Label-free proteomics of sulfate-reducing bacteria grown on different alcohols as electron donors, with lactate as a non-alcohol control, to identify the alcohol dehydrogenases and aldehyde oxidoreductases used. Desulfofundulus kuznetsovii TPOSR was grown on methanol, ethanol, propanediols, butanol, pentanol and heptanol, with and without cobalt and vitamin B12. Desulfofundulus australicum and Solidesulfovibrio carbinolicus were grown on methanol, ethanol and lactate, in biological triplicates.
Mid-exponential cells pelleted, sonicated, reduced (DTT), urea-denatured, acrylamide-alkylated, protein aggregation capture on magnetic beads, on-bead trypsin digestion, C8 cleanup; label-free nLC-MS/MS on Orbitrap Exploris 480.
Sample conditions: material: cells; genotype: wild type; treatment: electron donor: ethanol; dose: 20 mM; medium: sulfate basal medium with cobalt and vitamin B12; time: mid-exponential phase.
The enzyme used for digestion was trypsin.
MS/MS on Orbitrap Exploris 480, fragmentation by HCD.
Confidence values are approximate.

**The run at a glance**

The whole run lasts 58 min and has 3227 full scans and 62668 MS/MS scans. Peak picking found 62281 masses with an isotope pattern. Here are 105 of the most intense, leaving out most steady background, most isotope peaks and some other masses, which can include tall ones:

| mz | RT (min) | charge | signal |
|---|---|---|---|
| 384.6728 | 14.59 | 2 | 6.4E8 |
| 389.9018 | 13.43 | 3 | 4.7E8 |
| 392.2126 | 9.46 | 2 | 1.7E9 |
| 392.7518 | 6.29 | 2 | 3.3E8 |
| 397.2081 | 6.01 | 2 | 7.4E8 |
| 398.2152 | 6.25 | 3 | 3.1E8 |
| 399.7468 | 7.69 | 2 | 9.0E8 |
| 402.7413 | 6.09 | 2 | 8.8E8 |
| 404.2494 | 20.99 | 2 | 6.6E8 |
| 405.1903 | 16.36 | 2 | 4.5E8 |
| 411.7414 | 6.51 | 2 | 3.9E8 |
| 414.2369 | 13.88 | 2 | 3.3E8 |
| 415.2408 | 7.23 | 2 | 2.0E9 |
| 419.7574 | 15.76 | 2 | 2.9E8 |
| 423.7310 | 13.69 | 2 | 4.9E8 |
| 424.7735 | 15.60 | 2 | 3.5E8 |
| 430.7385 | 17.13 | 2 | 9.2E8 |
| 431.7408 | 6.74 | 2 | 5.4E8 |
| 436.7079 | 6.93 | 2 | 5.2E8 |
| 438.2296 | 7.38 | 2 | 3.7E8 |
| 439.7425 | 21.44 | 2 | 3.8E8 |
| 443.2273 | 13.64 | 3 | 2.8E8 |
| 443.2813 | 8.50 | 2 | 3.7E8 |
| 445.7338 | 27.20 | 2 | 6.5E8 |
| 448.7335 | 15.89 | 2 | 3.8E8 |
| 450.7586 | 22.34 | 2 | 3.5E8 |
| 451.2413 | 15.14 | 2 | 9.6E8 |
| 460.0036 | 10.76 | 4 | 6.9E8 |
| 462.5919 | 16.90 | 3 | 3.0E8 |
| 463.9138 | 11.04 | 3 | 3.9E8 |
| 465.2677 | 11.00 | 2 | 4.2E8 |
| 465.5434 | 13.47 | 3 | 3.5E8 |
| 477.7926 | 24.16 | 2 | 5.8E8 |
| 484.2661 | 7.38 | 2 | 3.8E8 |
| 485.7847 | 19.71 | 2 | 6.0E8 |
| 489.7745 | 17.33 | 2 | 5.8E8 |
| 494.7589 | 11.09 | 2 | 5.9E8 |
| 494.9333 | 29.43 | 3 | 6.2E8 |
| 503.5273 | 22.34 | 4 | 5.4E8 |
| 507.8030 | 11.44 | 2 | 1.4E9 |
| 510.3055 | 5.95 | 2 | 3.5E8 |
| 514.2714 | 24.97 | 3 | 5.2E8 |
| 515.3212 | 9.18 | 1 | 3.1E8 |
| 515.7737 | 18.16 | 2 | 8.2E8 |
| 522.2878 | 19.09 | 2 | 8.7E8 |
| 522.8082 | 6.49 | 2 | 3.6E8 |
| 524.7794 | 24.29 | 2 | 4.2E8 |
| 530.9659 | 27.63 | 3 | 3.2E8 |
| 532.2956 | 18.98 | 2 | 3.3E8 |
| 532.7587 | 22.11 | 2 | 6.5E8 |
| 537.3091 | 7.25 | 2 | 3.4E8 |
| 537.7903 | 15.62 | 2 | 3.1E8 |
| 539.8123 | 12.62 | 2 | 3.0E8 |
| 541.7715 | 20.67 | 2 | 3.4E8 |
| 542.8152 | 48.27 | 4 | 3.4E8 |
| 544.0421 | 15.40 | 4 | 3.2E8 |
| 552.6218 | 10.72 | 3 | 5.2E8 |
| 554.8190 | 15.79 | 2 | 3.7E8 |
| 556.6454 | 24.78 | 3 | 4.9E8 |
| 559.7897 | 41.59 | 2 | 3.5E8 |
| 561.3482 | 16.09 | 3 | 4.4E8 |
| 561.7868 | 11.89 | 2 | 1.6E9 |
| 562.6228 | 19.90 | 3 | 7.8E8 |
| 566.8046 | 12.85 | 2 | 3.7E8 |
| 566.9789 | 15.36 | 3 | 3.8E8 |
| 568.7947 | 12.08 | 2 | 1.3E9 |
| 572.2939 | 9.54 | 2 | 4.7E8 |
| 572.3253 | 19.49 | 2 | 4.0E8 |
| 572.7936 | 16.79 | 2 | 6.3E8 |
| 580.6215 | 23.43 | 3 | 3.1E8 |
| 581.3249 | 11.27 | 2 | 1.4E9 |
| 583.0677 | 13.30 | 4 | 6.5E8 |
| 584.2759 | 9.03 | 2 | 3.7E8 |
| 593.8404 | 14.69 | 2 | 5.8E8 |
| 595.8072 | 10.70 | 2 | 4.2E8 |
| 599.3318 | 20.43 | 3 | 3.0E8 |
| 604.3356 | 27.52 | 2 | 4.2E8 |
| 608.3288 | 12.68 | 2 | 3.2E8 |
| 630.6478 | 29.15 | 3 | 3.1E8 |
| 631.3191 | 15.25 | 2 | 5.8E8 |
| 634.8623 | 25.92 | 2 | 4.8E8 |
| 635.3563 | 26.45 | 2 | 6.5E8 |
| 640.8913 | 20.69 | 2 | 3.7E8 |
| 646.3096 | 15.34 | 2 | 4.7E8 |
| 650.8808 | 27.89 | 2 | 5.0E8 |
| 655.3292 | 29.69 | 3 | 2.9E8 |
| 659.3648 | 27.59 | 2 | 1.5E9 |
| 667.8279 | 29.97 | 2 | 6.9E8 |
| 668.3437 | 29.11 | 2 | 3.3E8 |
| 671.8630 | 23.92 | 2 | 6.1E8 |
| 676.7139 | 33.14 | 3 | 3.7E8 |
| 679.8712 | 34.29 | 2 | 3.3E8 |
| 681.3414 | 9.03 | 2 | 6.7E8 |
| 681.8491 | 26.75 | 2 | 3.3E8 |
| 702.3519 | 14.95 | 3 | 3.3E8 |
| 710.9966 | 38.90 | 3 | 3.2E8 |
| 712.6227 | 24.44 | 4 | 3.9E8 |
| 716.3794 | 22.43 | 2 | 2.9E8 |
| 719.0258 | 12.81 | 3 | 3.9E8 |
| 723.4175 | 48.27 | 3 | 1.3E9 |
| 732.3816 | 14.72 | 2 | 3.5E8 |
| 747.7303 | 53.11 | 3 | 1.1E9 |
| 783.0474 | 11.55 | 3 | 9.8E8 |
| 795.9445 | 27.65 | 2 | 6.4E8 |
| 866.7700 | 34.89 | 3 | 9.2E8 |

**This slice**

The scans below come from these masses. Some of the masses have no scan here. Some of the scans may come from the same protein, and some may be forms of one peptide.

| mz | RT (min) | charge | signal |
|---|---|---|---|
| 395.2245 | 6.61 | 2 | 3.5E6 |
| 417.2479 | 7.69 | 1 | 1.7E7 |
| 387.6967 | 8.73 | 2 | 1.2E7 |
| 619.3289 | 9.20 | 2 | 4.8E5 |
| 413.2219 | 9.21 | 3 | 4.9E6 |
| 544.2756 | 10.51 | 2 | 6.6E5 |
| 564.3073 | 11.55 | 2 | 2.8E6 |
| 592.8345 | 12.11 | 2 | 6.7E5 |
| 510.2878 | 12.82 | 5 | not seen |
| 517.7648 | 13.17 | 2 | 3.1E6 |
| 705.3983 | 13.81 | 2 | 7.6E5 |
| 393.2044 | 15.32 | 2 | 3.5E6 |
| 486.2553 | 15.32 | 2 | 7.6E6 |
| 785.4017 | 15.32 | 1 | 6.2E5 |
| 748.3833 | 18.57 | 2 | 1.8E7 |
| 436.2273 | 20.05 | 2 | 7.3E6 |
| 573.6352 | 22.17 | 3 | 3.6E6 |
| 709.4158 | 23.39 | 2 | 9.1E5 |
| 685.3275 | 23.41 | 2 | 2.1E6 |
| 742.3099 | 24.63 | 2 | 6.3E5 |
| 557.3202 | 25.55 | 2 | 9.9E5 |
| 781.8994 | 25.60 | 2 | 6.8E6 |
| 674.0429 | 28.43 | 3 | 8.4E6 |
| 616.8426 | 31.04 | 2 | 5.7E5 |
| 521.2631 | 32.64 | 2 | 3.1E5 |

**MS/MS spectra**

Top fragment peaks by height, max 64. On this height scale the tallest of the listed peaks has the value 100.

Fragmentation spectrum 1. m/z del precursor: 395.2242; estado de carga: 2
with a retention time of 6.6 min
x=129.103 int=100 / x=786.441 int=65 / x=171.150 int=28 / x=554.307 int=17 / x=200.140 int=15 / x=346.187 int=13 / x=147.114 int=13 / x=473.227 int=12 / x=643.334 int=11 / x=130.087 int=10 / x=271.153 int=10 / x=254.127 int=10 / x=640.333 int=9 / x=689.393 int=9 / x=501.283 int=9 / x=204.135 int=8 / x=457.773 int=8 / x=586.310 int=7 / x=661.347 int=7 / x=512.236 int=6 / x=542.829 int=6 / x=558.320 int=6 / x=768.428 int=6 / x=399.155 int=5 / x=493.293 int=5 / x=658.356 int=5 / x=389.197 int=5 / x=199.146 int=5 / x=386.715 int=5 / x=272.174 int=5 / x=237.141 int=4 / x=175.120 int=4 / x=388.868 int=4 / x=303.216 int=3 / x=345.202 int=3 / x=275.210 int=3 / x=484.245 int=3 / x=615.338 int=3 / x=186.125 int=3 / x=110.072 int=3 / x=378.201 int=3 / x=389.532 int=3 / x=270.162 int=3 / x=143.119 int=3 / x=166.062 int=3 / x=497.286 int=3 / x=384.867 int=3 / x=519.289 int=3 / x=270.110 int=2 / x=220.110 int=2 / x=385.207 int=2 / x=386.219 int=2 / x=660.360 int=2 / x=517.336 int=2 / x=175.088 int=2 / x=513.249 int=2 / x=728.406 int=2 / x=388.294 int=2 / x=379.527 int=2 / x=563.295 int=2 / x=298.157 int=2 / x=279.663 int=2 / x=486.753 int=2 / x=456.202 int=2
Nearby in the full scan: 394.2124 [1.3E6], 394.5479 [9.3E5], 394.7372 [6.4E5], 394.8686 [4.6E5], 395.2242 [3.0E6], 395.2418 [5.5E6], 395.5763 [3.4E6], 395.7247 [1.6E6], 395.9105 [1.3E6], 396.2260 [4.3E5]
Interpretation: KALMGNR (confidence 0.65)
Annotated peaks: y1 175.120, y3 346.187, y6 661.347, b2 200.140, b5 501.283, b6 615.338, y2-H2O 271.153, prec-H2O²⁺ 386.219, prec-NH3²⁺ 386.715

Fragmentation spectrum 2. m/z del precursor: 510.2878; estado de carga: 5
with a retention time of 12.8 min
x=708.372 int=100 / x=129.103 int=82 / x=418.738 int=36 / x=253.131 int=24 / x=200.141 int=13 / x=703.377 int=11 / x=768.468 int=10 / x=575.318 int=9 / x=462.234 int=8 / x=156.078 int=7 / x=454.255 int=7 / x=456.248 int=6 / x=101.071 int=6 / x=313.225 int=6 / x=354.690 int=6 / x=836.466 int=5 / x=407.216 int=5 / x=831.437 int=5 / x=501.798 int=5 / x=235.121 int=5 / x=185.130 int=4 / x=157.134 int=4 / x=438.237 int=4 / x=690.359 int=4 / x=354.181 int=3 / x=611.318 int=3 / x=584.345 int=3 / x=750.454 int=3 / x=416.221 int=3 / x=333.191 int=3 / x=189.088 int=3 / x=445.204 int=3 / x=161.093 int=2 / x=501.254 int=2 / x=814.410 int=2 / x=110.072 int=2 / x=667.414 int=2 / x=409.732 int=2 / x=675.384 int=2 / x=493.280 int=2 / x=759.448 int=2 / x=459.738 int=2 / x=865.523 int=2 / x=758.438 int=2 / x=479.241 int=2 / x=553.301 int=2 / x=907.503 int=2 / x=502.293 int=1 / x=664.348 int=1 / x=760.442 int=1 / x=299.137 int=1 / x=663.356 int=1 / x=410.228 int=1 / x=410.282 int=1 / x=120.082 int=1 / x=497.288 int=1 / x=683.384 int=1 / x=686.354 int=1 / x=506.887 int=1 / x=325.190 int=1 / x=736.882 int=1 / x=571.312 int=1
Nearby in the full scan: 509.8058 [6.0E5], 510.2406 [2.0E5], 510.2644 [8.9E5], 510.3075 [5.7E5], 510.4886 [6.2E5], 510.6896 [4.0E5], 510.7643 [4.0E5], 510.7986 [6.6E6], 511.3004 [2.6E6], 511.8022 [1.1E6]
Interpretation: no reliable match

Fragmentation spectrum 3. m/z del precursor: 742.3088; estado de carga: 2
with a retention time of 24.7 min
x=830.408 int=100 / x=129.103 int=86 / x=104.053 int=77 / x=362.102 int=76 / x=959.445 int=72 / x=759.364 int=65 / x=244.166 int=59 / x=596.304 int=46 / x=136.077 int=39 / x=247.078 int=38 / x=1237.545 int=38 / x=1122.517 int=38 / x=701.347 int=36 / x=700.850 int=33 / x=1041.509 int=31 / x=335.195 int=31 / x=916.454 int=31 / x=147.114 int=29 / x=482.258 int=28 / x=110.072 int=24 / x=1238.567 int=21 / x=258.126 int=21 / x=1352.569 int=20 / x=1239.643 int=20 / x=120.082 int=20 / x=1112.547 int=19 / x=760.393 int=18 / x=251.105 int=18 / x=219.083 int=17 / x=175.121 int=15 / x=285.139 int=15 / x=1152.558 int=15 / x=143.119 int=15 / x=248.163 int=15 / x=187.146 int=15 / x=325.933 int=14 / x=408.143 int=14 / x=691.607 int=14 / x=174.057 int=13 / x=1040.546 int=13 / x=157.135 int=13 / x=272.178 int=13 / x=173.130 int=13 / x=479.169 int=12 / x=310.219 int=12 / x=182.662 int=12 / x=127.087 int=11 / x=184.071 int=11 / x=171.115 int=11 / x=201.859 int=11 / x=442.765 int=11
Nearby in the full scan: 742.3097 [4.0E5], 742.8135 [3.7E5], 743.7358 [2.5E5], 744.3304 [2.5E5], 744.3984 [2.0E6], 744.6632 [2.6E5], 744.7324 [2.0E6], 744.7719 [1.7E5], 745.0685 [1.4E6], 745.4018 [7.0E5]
Interpretation: MDDYEAYNFSTK (confidence 0.99)
Annotated peaks: y1 147.114, y2 248.163, y3 335.195, y4 482.258, y5 596.304, y6 759.364, y7 830.408, y8 959.445, y9 1122.517, y10 1237.545, y11 1352.569, b2 247.078, b3 362.102, y1-H2O 129.103, a2 219.083, int(DYE) 408.143, immonium M 104.053, immonium F 120.082, immonium Y 136.077

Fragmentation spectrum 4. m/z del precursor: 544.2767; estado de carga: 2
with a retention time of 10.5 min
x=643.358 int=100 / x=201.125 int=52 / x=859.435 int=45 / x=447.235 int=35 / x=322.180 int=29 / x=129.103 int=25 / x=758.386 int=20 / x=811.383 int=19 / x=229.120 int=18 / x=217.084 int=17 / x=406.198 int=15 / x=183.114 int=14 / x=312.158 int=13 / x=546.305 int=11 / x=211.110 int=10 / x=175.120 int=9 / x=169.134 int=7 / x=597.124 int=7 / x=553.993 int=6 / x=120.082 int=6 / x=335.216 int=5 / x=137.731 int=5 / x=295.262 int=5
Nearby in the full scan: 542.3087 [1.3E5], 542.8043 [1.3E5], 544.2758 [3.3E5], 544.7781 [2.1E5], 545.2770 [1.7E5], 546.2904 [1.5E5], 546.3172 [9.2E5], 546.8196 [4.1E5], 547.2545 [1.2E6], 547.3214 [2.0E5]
Interpretation: EVTDPVSGQR (confidence 0.99)
Annotated peaks: y1 175.120, y4 447.235, y5 546.305, y6 643.358, y6²⁺ 322.180, y7 758.386, y8 859.435, b2 229.120, b2-H2O 211.110, b3-H2O 312.158, a2 201.125, int(TD) 217.084

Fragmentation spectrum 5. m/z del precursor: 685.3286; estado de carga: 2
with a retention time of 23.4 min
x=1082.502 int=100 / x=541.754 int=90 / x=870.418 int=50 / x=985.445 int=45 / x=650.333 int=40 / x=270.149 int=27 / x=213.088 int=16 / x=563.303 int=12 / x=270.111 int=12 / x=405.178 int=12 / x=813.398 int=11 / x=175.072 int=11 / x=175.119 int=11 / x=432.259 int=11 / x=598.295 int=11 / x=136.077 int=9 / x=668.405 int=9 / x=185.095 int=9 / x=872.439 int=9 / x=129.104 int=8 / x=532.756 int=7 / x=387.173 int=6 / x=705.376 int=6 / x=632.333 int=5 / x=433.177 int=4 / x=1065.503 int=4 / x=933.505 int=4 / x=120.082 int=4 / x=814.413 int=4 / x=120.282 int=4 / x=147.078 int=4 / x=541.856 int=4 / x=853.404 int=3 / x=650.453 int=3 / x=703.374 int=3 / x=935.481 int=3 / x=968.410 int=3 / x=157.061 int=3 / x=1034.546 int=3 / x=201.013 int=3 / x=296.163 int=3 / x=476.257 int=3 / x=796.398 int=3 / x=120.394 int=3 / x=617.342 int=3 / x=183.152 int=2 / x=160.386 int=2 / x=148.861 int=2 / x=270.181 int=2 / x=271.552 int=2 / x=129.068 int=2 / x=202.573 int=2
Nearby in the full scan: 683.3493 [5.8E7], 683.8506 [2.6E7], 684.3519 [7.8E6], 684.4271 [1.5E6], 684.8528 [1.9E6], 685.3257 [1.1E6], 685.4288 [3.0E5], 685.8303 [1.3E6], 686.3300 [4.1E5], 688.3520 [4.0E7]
Interpretation: SSLPDGYSMSAVR (confidence 0.99)
Annotated peaks: y1 175.119, y4 432.259, y5 563.303, y6 650.333, y7 813.398, y8 870.418, y9 985.445, y10 1082.502, y10²⁺ 541.754, y11²⁺ 598.295, b2 175.072, b2-H2O 157.061, b3-H2O 270.149, a2 147.078, int(PD-CO) 185.095, int(PD) 213.088, int(PDG) 270.111, int(PDGY) 433.177, immonium Y 136.077

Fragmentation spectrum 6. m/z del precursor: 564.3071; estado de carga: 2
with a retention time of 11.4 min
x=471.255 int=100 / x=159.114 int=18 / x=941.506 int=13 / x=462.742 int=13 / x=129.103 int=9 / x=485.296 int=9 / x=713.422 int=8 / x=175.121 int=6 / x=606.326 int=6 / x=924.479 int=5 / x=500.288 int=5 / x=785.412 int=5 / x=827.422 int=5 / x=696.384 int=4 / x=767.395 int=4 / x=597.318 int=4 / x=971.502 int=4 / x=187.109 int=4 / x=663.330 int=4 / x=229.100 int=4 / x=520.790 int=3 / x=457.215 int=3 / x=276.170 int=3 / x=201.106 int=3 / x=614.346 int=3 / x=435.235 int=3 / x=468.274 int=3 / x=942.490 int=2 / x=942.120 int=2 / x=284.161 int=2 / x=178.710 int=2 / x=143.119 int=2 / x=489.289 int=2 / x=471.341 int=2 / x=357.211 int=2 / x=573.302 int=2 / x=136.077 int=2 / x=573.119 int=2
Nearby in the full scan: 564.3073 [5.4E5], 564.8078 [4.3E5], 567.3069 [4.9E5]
Interpretation: SVPMVEGPRR (confidence 0.99)
Annotated peaks: y1 175.121, y4 485.296, y5 614.346, y6 713.422, y6²⁺ 357.211, y8 941.506, y8²⁺ 471.255, y9²⁺ 520.790, b2 187.109, b3 284.161, y4-NH3 468.274, y5-NH3 597.318, y6-NH3 696.384, y7-NH3 827.422, y8-NH3 924.479, y8-NH3²⁺ 462.742, a2 159.114, int(PM-CO) 201.106, int(PM) 229.100, int(PMVE) 457.215

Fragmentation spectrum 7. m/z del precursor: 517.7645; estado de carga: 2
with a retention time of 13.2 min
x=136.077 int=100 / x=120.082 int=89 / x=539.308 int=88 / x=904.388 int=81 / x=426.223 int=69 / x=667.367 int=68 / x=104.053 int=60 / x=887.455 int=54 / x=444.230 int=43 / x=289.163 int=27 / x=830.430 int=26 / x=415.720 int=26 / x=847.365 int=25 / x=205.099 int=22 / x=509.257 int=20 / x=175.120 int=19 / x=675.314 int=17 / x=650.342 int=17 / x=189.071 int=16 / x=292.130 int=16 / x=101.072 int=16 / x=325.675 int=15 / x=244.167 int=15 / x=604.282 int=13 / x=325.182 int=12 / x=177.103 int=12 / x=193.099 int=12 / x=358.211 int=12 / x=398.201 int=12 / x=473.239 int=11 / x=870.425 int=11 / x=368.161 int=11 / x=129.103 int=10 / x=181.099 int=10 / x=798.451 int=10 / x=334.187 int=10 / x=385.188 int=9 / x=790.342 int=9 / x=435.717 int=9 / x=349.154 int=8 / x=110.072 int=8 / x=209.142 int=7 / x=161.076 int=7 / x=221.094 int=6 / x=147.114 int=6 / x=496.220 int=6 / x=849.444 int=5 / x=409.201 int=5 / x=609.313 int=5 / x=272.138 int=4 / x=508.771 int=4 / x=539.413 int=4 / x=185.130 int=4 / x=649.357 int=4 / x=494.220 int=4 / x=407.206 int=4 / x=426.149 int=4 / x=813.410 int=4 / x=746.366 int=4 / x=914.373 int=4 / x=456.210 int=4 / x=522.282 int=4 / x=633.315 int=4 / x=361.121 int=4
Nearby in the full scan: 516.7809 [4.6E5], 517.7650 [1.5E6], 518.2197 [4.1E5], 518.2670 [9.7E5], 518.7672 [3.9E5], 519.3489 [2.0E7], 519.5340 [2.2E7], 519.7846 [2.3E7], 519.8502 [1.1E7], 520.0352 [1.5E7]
Interpretation: FGYQLHNR (confidence 0.99)
Annotated peaks: y1 175.120, y2 289.163, y3 426.223, y4 539.308, y5 667.367, y5²⁺ 334.187, y6 830.430, y6²⁺ 415.720, y7 887.455, y7²⁺ 444.230, b2 205.099, b3 368.161, b4 496.220, b5 609.313, b6 746.366, y2-NH3 272.138, y3-NH3 409.201, y4-NH3 522.282, y5-NH3 650.342, y5-NH3²⁺ 325.675, y6-NH3 813.410, y6-NH3²⁺ 407.206, y7-NH3 870.425, y7-NH3²⁺ 435.717, a2 177.103, prec-NH3²⁺ 509.257, int(GY-CO) 193.099, int(GY) 221.094, int(YQ) 292.130, int(GYQ) 349.154, immonium Q 101.072, immonium H 110.072, immonium F 120.082, immonium Y 136.077

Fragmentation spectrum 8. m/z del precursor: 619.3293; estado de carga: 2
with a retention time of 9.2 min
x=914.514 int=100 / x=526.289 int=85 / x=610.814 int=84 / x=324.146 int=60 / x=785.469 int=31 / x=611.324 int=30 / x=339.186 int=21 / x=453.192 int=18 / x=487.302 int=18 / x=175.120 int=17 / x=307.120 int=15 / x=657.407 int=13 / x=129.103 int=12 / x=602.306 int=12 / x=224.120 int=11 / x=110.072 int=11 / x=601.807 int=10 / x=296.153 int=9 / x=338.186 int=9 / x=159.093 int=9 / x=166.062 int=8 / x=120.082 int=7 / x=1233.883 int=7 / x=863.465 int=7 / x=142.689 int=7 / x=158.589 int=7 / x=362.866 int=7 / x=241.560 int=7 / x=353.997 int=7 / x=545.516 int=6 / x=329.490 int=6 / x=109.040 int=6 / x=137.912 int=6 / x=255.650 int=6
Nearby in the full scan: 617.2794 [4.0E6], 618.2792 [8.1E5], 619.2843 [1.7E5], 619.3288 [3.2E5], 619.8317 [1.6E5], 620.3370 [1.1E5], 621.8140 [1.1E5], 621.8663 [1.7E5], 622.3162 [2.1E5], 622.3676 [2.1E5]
Interpretation: WHEQGLPSKR (confidence 0.99)
Annotated peaks: y1 175.120, y4 487.302, y6 657.407, y7 785.469, y8 914.514, y9²⁺ 526.289, b2 324.146, b3 453.192, a2 296.153, prec-NH3²⁺ 610.814, immonium H 110.072, immonium W 159.093

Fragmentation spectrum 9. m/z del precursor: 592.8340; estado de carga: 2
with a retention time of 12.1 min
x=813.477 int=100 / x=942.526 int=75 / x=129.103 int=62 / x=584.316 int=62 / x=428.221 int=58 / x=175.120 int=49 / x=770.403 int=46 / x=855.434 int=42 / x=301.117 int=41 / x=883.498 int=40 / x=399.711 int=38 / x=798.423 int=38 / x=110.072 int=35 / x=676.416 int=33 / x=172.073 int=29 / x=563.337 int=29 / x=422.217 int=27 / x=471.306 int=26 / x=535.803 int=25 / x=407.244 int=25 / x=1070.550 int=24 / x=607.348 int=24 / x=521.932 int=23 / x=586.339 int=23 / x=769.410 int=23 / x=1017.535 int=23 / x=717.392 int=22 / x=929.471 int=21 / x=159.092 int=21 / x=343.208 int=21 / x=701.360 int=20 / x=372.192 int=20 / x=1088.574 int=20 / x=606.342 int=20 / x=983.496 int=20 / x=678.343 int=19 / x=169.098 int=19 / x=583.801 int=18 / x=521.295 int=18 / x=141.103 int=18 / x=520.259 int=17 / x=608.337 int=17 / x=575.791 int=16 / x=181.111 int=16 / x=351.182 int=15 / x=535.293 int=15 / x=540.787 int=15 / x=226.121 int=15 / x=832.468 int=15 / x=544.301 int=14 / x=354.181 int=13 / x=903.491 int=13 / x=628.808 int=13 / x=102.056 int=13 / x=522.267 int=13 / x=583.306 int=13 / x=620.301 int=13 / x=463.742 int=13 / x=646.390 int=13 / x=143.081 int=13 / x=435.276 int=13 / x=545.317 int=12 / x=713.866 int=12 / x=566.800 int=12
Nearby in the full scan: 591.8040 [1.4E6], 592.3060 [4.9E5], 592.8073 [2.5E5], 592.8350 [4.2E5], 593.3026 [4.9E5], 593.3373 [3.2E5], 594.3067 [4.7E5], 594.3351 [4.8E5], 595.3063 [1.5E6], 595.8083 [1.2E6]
Interpretation: NKEHLQFIR (confidence 0.99)
Annotated peaks: y1 175.120, y3 435.276, y4 563.337, y5 676.416, y6 813.477, y6²⁺ 407.244, y7 942.526, b3 372.192, b2-NH3 226.121, b3-H2O 354.181, prec-NH3²⁺ 584.316, immonium E 102.056, immonium H 110.072
Another precursor seems to contribute: AAAHAVWSGAGPDDKAPR (3+, m/z 592.97): b2 143.081, b4 351.182, b5 422.217, y4 471.306, y5 586.339, y6 701.360, y7 798.423, y8 855.434, y10 983.496

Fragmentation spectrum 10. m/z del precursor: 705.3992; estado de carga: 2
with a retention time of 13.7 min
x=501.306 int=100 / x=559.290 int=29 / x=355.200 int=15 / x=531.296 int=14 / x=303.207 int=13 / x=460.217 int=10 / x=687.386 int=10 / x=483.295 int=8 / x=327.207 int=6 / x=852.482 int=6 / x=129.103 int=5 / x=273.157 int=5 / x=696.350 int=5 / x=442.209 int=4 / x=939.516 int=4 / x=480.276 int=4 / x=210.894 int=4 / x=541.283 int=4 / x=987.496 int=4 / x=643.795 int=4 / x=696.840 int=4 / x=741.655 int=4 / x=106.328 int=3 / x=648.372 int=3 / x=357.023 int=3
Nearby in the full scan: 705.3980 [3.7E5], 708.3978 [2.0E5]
Interpretation: no peptide assigned

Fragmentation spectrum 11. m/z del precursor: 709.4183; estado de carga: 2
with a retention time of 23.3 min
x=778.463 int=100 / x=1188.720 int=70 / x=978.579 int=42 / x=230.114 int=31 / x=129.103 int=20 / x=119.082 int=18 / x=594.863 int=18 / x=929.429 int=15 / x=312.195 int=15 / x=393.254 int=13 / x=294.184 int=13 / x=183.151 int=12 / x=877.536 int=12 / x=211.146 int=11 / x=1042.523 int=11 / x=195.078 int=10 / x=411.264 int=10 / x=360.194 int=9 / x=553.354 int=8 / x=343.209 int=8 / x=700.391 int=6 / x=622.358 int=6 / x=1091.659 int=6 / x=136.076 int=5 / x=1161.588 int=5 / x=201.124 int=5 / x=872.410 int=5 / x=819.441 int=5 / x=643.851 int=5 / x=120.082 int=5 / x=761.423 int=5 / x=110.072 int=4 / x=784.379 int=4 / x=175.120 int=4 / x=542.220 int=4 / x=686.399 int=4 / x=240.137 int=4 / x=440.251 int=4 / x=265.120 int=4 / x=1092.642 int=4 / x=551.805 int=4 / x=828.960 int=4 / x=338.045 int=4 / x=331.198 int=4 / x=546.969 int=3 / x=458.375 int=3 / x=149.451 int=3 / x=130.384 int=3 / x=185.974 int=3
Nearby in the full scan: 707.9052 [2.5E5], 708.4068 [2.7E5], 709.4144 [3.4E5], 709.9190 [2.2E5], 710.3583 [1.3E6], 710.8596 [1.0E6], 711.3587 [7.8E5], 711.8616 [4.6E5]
Interpretation: TQPITVPQPIPAR (confidence 0.99)
Annotated peaks: y1 175.120, y3 343.209, y5 553.354, y7 778.463, y8 877.536, y9 978.579, y10 1091.659, y11 1188.720, y11²⁺ 594.863, b2 230.114, b4 440.251, y7-NH3 761.423, b6-H2O 622.358, int(PI-CO) 183.151, int(TV) 201.124, int(PI) 211.146, int(PIT-H2O) 294.184, int(PIT) 312.195, int(PITV) 411.264

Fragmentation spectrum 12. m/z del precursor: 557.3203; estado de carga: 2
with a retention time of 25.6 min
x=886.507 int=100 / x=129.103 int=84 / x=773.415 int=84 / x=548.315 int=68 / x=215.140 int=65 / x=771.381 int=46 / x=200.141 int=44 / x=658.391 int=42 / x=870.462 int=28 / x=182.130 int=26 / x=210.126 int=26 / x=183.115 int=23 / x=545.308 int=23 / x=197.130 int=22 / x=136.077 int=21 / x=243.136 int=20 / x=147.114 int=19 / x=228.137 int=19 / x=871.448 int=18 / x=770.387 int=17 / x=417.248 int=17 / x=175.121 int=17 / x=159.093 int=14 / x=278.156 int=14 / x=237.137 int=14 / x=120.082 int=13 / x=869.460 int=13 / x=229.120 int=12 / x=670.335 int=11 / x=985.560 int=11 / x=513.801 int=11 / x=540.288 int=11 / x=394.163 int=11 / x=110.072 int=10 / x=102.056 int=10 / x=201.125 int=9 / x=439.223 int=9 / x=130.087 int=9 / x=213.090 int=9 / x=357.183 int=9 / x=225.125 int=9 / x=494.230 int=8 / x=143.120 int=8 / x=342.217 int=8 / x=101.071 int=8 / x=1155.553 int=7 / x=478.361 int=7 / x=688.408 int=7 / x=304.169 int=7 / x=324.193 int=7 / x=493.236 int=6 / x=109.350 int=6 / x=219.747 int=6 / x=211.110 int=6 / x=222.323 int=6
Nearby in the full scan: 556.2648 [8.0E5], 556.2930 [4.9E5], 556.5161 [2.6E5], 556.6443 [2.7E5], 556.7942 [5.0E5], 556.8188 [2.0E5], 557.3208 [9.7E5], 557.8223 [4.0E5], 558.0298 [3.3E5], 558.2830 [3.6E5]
Interpretation: QVIDLQLER (confidence 0.99)
Annotated peaks: y1 175.121, y2 304.169, y3 417.248, y4 545.308, y5 658.391, y6 773.415, y7 886.507, y8 985.560, b2 228.137, b2-H2O 210.126, b2-NH3 211.110, b3-NH3 324.193, b4-NH3 439.223, a1 101.071, a2 200.141, prec-H2O²⁺ 548.315, int(ID-CO) 201.125, int(LE-CO) 215.140, int(LE-H2O) 225.125, int(ID) 229.120, int(LE) 243.136, immonium E 102.056

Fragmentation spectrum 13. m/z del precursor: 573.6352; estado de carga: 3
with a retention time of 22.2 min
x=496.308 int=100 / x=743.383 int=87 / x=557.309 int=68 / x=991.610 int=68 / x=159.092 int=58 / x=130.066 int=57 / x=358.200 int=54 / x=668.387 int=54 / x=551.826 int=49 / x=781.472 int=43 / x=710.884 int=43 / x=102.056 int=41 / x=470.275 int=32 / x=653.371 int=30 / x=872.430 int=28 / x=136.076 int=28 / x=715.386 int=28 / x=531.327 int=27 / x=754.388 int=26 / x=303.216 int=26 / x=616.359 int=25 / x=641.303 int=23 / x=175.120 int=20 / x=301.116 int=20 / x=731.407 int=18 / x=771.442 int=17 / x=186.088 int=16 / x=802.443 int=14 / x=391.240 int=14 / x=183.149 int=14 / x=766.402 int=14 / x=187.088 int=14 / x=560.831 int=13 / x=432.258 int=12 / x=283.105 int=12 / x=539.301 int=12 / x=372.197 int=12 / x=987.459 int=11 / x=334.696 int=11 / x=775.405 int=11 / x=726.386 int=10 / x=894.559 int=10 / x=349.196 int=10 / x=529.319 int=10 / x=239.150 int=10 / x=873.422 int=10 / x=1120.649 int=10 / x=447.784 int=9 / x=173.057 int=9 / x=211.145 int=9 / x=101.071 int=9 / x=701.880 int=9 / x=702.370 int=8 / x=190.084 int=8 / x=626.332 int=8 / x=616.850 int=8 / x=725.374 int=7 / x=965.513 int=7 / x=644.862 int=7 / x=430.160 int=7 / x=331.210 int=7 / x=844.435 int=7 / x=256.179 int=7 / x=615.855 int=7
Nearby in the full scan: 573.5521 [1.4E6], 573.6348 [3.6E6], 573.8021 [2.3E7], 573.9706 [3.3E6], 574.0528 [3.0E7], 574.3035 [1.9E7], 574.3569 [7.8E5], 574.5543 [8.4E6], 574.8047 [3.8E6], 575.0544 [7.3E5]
Interpretation: RAGDSPGLYADSGAIIR (confidence 0.75)
Annotated peaks: y1 175.120, y7 731.407, y8 802.443, y9 965.513, b7 641.303, b8 754.388, immonium Y 136.076
Another precursor seems to contribute: VRVDSWEDGQEPILHVEKR (4+, m/z 573.80): b2 256.179, y2 303.216, y3 432.258, b4 470.275, y4 531.327, b5 557.309, y5 668.387, b6 743.383, y6 781.472, b7 872.430, y7 894.559, b8 987.459, y8 991.610, y9 1120.649

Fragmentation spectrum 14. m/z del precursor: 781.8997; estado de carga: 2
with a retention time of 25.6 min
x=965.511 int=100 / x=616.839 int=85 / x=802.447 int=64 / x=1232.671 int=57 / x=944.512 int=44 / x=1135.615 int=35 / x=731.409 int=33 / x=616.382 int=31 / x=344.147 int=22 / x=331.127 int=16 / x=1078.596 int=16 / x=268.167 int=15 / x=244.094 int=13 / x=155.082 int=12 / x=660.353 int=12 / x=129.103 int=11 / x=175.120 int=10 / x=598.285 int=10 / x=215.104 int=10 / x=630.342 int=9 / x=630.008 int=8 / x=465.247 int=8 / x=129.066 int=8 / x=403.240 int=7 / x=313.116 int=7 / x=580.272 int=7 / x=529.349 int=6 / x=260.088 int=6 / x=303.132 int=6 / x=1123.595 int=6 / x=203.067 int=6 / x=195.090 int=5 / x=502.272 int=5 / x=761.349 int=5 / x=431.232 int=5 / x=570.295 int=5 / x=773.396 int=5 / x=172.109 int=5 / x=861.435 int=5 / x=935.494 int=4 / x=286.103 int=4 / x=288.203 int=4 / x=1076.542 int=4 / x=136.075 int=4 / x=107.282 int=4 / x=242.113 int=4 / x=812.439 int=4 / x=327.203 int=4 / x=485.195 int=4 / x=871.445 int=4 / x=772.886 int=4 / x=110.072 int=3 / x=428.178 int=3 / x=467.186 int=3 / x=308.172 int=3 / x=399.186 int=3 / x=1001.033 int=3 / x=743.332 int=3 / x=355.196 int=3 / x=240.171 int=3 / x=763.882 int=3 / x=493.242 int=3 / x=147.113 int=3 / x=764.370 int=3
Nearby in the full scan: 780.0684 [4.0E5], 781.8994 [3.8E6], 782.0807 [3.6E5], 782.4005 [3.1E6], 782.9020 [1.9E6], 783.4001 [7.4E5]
Interpretation: AGDSPGLYADSGAIIR (confidence 0.99)
Annotated peaks: y1 175.120, y2 288.203, y5 529.349, y6 616.382, y7 731.409, y8 802.447, y9 965.511, y10 1078.596, y11 1135.615, y12 1232.671, y12²⁺ 616.839, y13²⁺ 660.353, b2 129.066, b3 244.094, b4 331.127, b5 428.178, b7 598.285, b8 761.349, b4-H2O 313.116, b6-H2O 467.186, b7-H2O 580.272, a4 303.132, a7 570.295, prec-H2O²⁺ 772.886, int(PG) 155.082, int(DS) 203.067, int(SPG) 242.113, int(GDS) 260.088, int(PGL) 268.167, int(PGLY) 431.232, int(PGLYA) 502.272, immonium Y 136.075

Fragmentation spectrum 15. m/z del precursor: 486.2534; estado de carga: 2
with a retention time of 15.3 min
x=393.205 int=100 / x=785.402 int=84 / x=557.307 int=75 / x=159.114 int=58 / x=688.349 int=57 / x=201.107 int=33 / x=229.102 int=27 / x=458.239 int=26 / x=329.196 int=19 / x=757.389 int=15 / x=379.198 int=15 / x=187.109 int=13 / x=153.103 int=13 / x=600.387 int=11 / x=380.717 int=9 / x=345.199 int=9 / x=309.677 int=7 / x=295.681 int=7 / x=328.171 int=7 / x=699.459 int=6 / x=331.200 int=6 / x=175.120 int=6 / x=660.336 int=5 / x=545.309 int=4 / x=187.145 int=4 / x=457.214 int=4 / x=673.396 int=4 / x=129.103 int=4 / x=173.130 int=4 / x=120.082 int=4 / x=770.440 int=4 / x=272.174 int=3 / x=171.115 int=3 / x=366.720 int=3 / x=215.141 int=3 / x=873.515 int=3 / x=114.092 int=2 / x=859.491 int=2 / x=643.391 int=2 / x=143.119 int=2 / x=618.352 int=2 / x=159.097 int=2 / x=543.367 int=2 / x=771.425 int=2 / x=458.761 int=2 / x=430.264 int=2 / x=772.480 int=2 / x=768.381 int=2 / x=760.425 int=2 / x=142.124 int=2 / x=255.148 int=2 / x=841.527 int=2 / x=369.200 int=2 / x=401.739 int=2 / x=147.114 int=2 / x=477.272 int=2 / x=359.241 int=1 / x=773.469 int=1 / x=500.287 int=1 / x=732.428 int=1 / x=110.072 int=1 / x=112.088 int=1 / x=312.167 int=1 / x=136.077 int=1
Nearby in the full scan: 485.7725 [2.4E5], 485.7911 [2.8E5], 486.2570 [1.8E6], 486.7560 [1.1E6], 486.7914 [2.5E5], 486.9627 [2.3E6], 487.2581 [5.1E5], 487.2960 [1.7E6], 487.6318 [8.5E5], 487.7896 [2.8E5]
Compared with scan 6, this peptide measures about 156.11 Da lighter. Recurring here: scan 6's b2 and y1. Moved by the same mass, divided by the ion's charge: that scan's y4 to 329.196 (y3 here), y5 to 458.239 (y4 here), y6 to 557.307 (y5 here), y8 to 785.402 (y7 here), y8²⁺ to 393.205 (y7²⁺ here).
Interpretation: SVPMVEGPR (confidence 0.90)
Annotated peaks: y1 175.120, y2 272.174, y3 329.196, y4 458.239, y5 557.307, y6 688.349, y7 785.402, y7²⁺ 393.205, b2 187.109, y2-NH3 255.148, y3-NH3 312.167, y7-NH3 768.381, a2 159.114, int(PM-CO) 201.107, int(PM) 229.102, int(VPM) 328.171, int(PMVE) 457.214, immonium R-NH3 112.088
Another precursor seems to contribute: LNRPHAAVGLAAIR (3+, m/z 486.96): y3 359.241, y5 543.367, y6 600.387, b5 618.352, y7 699.459, b7 760.425, y9 841.527, b8 859.491

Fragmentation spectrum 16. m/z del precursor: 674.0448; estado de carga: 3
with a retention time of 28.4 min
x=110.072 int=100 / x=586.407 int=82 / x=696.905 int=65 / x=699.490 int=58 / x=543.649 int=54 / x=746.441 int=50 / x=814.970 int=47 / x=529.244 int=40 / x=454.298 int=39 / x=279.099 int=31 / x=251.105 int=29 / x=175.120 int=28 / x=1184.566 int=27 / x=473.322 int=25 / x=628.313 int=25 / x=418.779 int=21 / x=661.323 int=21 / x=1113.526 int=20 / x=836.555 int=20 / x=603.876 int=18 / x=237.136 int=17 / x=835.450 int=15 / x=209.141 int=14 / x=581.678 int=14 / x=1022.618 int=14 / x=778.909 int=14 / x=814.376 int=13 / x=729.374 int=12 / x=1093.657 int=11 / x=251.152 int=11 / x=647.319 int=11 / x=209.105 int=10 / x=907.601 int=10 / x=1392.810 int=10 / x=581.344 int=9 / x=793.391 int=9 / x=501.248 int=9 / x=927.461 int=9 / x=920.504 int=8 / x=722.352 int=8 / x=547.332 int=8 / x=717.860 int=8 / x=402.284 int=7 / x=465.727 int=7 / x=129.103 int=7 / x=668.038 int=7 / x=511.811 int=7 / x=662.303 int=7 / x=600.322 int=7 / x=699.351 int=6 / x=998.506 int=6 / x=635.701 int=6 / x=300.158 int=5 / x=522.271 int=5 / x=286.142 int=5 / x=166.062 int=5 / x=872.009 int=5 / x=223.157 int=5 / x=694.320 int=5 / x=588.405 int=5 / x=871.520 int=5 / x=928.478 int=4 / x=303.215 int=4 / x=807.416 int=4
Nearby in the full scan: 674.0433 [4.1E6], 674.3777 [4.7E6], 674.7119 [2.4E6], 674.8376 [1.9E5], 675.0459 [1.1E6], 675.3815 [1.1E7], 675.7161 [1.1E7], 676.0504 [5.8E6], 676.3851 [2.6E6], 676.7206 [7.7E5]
Interpretation: DYIHVADLADAHILAVKR (confidence 0.99)
Annotated peaks: y1 175.120, y2 303.215, y3 402.284, y4 473.322, y5 586.407, y6 699.490, y7 836.555, y7²⁺ 418.779, y8²⁺ 454.298, y9 1022.618, y9²⁺ 511.811, y10 1093.657, y10²⁺ 547.332, y11²⁺ 603.876, y13 1392.810, y13²⁺ 696.905, y14²⁺ 746.441, y15²⁺ 814.970, y15³⁺ 543.649, y16²⁺ 871.520, y16³⁺ 581.344, y17³⁺ 635.701, b2 279.099, b4 529.244, b5 628.313, b6 699.351, b7 814.376, b8 927.461, b9 998.506, b10 1113.526, b11 1184.566, b12²⁺ 661.323, b13²⁺ 717.860, a2 251.105, a4 501.248, a5 600.322, prec-H2O³⁺ 668.038, int(AH) 209.105, int(HV-CO) 209.141, int(IH-CO) 223.157, int(HV) 237.136, int(IH) 251.152, int(VAD) 286.142, int(ADL) 300.158, immonium H 110.072, y16³⁺ iso1 581.678

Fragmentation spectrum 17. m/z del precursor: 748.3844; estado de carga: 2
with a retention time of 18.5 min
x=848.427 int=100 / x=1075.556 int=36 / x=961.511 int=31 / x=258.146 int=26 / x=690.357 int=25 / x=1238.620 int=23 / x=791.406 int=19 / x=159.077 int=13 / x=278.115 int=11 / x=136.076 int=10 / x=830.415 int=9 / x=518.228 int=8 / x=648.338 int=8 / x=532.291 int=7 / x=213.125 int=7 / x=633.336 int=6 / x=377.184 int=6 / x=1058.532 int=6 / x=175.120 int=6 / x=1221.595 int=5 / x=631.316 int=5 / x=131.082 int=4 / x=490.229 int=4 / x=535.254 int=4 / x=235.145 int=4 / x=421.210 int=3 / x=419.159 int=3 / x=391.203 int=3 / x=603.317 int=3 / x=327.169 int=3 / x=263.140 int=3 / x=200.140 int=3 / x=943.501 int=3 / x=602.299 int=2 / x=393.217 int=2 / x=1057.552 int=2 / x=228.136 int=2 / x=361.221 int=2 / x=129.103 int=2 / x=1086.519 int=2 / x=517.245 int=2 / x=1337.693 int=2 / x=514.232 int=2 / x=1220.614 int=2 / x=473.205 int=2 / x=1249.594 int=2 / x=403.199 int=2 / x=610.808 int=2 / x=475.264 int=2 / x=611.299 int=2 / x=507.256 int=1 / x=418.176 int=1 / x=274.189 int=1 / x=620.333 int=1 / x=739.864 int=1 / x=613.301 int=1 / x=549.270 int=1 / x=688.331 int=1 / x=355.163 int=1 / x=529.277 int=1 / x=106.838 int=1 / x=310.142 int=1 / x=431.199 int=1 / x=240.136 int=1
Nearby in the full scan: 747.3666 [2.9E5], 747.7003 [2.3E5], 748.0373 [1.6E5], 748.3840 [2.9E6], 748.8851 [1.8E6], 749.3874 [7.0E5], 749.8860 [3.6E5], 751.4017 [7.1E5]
Interpretation: SAVYNLGTGTGNSVR (confidence 0.99)
Annotated peaks: y1 175.120, y2 274.189, y3 361.221, y4 475.264, y5 532.291, y6 633.336, y7 690.357, y8 791.406, y9 848.427, y10 961.511, y11 1075.556, y12 1238.620, y13 1337.693, b2 159.077, b3 258.146, b4 421.210, b5 535.254, b6 648.338, y9-H2O 830.415, y10-H2O 943.501, y11-H2O 1057.552, y11-NH3 1058.532, y11-H2O²⁺ 529.277, y12-H2O 1220.614, y12-NH3 1221.595, y12-H2O²⁺ 610.808, y12-NH3²⁺ 611.299, b3-H2O 240.136, b4-H2O 403.199, b5-H2O 517.245, b5-NH3 518.228, b6-NH3 631.316, b7-NH3 688.331, a2 131.082, a4 393.217, a5 507.256, prec-NH3²⁺ 739.864, int(NL-CO) 200.140, int(NL) 228.136, int(VY-CO) 235.145, int(VY) 263.140, int(YN) 278.115, int(VYN) 377.184, int(YNL) 391.203, immonium Y 136.076

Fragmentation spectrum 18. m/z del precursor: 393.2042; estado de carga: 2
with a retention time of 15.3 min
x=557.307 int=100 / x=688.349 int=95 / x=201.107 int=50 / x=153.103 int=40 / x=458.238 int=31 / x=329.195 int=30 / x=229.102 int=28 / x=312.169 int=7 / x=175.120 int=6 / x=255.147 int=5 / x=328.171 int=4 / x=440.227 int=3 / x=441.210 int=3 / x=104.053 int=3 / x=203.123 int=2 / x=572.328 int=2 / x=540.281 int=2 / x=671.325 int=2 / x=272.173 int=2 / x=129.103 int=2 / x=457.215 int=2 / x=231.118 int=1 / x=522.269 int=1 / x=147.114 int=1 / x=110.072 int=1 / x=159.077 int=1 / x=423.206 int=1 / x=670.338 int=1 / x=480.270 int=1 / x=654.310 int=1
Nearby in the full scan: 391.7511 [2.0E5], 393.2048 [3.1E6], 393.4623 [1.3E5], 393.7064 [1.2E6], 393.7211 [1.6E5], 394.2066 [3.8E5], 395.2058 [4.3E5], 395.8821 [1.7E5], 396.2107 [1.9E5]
Relative to scan 15, this peptide measures about 186.10 Da lighter. The two peak together, so the shorter may have broken off the longer in the ion source. Recurring here: that scan's y1, y2, y3, y4, y5 and y6.
Interpretation: PMVEGPR (confidence 0.99)
Annotated peaks: y1 175.120, y2 272.173, y3 329.195, y4 458.238, y5 557.307, y6 688.349, b2 229.102, b3 328.171, b4 457.215, y2-NH3 255.147, y3-NH3 312.169, y4-H2O 440.227, y4-NH3 441.210, y5-NH3 540.281, y6-H2O 670.338, y6-NH3 671.325, a2 201.107, int(MV-CO) 203.123, int(MV) 231.118, immonium M 104.053

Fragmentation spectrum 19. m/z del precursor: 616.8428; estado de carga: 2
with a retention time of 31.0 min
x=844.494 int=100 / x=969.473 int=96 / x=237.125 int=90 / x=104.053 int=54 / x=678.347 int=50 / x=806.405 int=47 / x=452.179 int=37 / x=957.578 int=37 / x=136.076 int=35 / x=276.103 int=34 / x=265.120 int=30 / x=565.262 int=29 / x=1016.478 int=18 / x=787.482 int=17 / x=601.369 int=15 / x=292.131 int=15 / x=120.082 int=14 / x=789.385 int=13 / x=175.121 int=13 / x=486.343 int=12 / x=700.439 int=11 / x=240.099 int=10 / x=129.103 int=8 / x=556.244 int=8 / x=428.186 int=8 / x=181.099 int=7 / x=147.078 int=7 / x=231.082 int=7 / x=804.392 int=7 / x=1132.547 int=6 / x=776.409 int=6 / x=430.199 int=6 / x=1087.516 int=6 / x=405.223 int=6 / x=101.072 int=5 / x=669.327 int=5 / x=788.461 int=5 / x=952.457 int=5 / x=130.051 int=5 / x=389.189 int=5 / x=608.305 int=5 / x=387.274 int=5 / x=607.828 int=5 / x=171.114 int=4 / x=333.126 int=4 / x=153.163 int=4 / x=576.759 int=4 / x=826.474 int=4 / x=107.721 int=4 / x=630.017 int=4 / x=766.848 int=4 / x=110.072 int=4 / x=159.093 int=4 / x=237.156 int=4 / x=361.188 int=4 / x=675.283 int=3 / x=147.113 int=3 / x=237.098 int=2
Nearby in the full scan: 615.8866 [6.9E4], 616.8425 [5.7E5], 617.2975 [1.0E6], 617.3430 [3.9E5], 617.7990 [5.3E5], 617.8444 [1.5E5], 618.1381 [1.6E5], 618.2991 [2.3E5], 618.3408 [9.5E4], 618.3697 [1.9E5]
Interpretation: SGMLGSVDVLVR (confidence 0.99)
Annotated peaks: y1 175.121, y3 387.274, y4 486.343, y5 601.369, y6 700.439, y8 844.494, y9 957.578, b3 276.103, b4 389.189, immonium M 104.053

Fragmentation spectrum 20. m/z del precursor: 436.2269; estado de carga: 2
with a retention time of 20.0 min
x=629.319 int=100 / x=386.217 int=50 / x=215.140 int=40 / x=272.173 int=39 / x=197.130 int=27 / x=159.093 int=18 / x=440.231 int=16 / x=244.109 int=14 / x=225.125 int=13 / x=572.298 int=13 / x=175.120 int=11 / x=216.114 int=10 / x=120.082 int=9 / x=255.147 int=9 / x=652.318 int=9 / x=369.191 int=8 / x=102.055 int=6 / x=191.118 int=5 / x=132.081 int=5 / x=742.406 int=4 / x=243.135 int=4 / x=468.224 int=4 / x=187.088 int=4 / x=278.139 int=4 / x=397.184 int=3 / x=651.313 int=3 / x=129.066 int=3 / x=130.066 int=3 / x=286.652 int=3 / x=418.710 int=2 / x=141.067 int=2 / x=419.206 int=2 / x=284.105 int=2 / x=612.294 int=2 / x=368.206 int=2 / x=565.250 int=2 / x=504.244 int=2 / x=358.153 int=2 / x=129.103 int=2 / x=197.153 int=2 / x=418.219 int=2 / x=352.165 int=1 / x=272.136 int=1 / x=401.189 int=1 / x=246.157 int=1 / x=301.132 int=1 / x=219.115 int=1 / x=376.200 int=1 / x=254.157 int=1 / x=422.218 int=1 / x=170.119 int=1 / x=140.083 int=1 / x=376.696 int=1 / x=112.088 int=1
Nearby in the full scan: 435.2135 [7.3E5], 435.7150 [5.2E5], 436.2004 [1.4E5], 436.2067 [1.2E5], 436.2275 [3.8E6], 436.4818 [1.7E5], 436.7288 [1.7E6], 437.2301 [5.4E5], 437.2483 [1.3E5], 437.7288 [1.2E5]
Interpretation: ELGWNPR (confidence 0.99)
Annotated peaks: y1 175.120, y2 272.173, y3 386.217, y4 572.298, y4²⁺ 286.652, y5 629.319, y6 742.406, b2 243.135, y2-NH3 255.147, y3-H2O 368.206, y3-NH3 369.191, y4-NH3²⁺ 278.139, y5-NH3 612.294, b2-H2O 225.125, b4-H2O 468.224, a1 102.055, a2 215.140, int(GW-CO) 216.114, int(GW) 244.109, int(WN) 301.132, int(GWN) 358.153, immonium R-NH3 112.088, immonium W 159.093

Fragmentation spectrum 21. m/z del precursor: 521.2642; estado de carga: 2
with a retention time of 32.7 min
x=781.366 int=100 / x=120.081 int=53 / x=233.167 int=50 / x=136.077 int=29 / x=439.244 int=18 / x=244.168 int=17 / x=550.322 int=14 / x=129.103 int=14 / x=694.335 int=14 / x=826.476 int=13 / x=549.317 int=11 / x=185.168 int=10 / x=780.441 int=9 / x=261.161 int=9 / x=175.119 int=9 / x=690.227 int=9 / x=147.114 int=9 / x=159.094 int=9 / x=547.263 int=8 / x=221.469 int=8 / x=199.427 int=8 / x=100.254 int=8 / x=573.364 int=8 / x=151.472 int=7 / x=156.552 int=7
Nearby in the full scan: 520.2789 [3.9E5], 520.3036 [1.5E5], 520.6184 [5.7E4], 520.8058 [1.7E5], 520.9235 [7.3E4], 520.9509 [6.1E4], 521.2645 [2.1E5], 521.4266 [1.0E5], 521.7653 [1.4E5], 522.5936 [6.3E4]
Interpretation: FISFGWER (confidence 0.95)
Annotated peaks: y1 175.119, y4 547.263, y5 694.335, y6 781.366, b2 261.161, a2 233.167, immonium F 120.081, immonium W 159.094

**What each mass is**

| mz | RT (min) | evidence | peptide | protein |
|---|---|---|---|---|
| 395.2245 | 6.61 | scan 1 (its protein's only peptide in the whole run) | KALMGNR (uncertain) | mutL, if the peptide is right (rests on one peptide) |
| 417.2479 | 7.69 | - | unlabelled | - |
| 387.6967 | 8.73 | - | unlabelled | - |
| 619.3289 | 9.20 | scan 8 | WHEQGLPSKR | galE |
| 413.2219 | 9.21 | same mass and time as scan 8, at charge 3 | WHEQGLPSKR | galE |
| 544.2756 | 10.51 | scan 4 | EVTDPVSGQR | histidine kinase (A0A4P6I3F7) |
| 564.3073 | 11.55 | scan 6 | SVPMVEGPRR | galE |
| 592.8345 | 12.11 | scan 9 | NKEHLQFIR | histidine kinase (A0A4P6I3F7) |
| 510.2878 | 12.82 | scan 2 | unlabelled | - |
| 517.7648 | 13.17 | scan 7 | FGYQLHNR | histidine kinase (A0A4P6I3F7) |
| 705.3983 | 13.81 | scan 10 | unlabelled | - |
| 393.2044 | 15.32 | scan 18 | PMVEGPR | galE |
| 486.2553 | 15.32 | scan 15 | SVPMVEGPR | galE |
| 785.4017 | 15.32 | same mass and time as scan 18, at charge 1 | PMVEGPR | galE |
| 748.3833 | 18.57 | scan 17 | SAVYNLGTGTGNSVR | galE |
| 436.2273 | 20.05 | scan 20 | ELGWNPR | galE |
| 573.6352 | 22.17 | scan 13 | RAGDSPGLYADSGAIIR (uncertain) | galE, if the peptide is right |
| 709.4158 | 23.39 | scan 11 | TQPITVPQPIPAR | YbbR-like domain-containing protein (A0A4P6I233) |
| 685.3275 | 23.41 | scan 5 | SSLPDGYSMSAVR | YbbR-like domain-containing protein (A0A4P6I233) |
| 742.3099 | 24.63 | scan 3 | MDDYEAYNFSTK | histidine kinase (A0A4P6I3F7) |
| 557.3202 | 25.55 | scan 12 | QVIDLQLER | histidine kinase (A0A4P6I3F7) |
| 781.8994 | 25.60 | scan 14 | AGDSPGLYADSGAIIR | galE |
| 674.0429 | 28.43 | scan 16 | DYIHVADLADAHILAVKR | galE |
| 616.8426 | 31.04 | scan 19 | SGMLGSVDVLVR | YbbR-like domain-containing protein (A0A4P6I233) |
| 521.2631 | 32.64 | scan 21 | FISFGWER | histidine kinase (A0A4P6I3F7) |

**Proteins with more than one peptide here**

- Scans 3, 4, 7, 9, 12 and 21: 6 peptides of histidine kinase (C3Y92_14775, A0A4P6I3F7, Solidesulfovibrio carbinolicus). These scans cover residues 41-52, 181-188, 194-202, 322-330, 380-389 and 392-399 of its 485 residues.
- Scans 5, 11 and 19: 3 peptides of YbbR-like domain-containing protein (C3Y92_11870, A0A4P6I233, Solidesulfovibrio carbinolicus). These scans cover residues 49-60, 133-145 and 168-180 of its 298 residues.
- Scans 6, 8, 14, 15, 16, 17, 18 and 20: 8 peptides of UDP-glucose 4-epimerase (galE, A0A4P6HMU2, Solidesulfovibrio carbinolicus). These scans cover residues 223-240, 247-261, 274-306 and 320-329 of its 337 residues. Scan 13 may belong here too.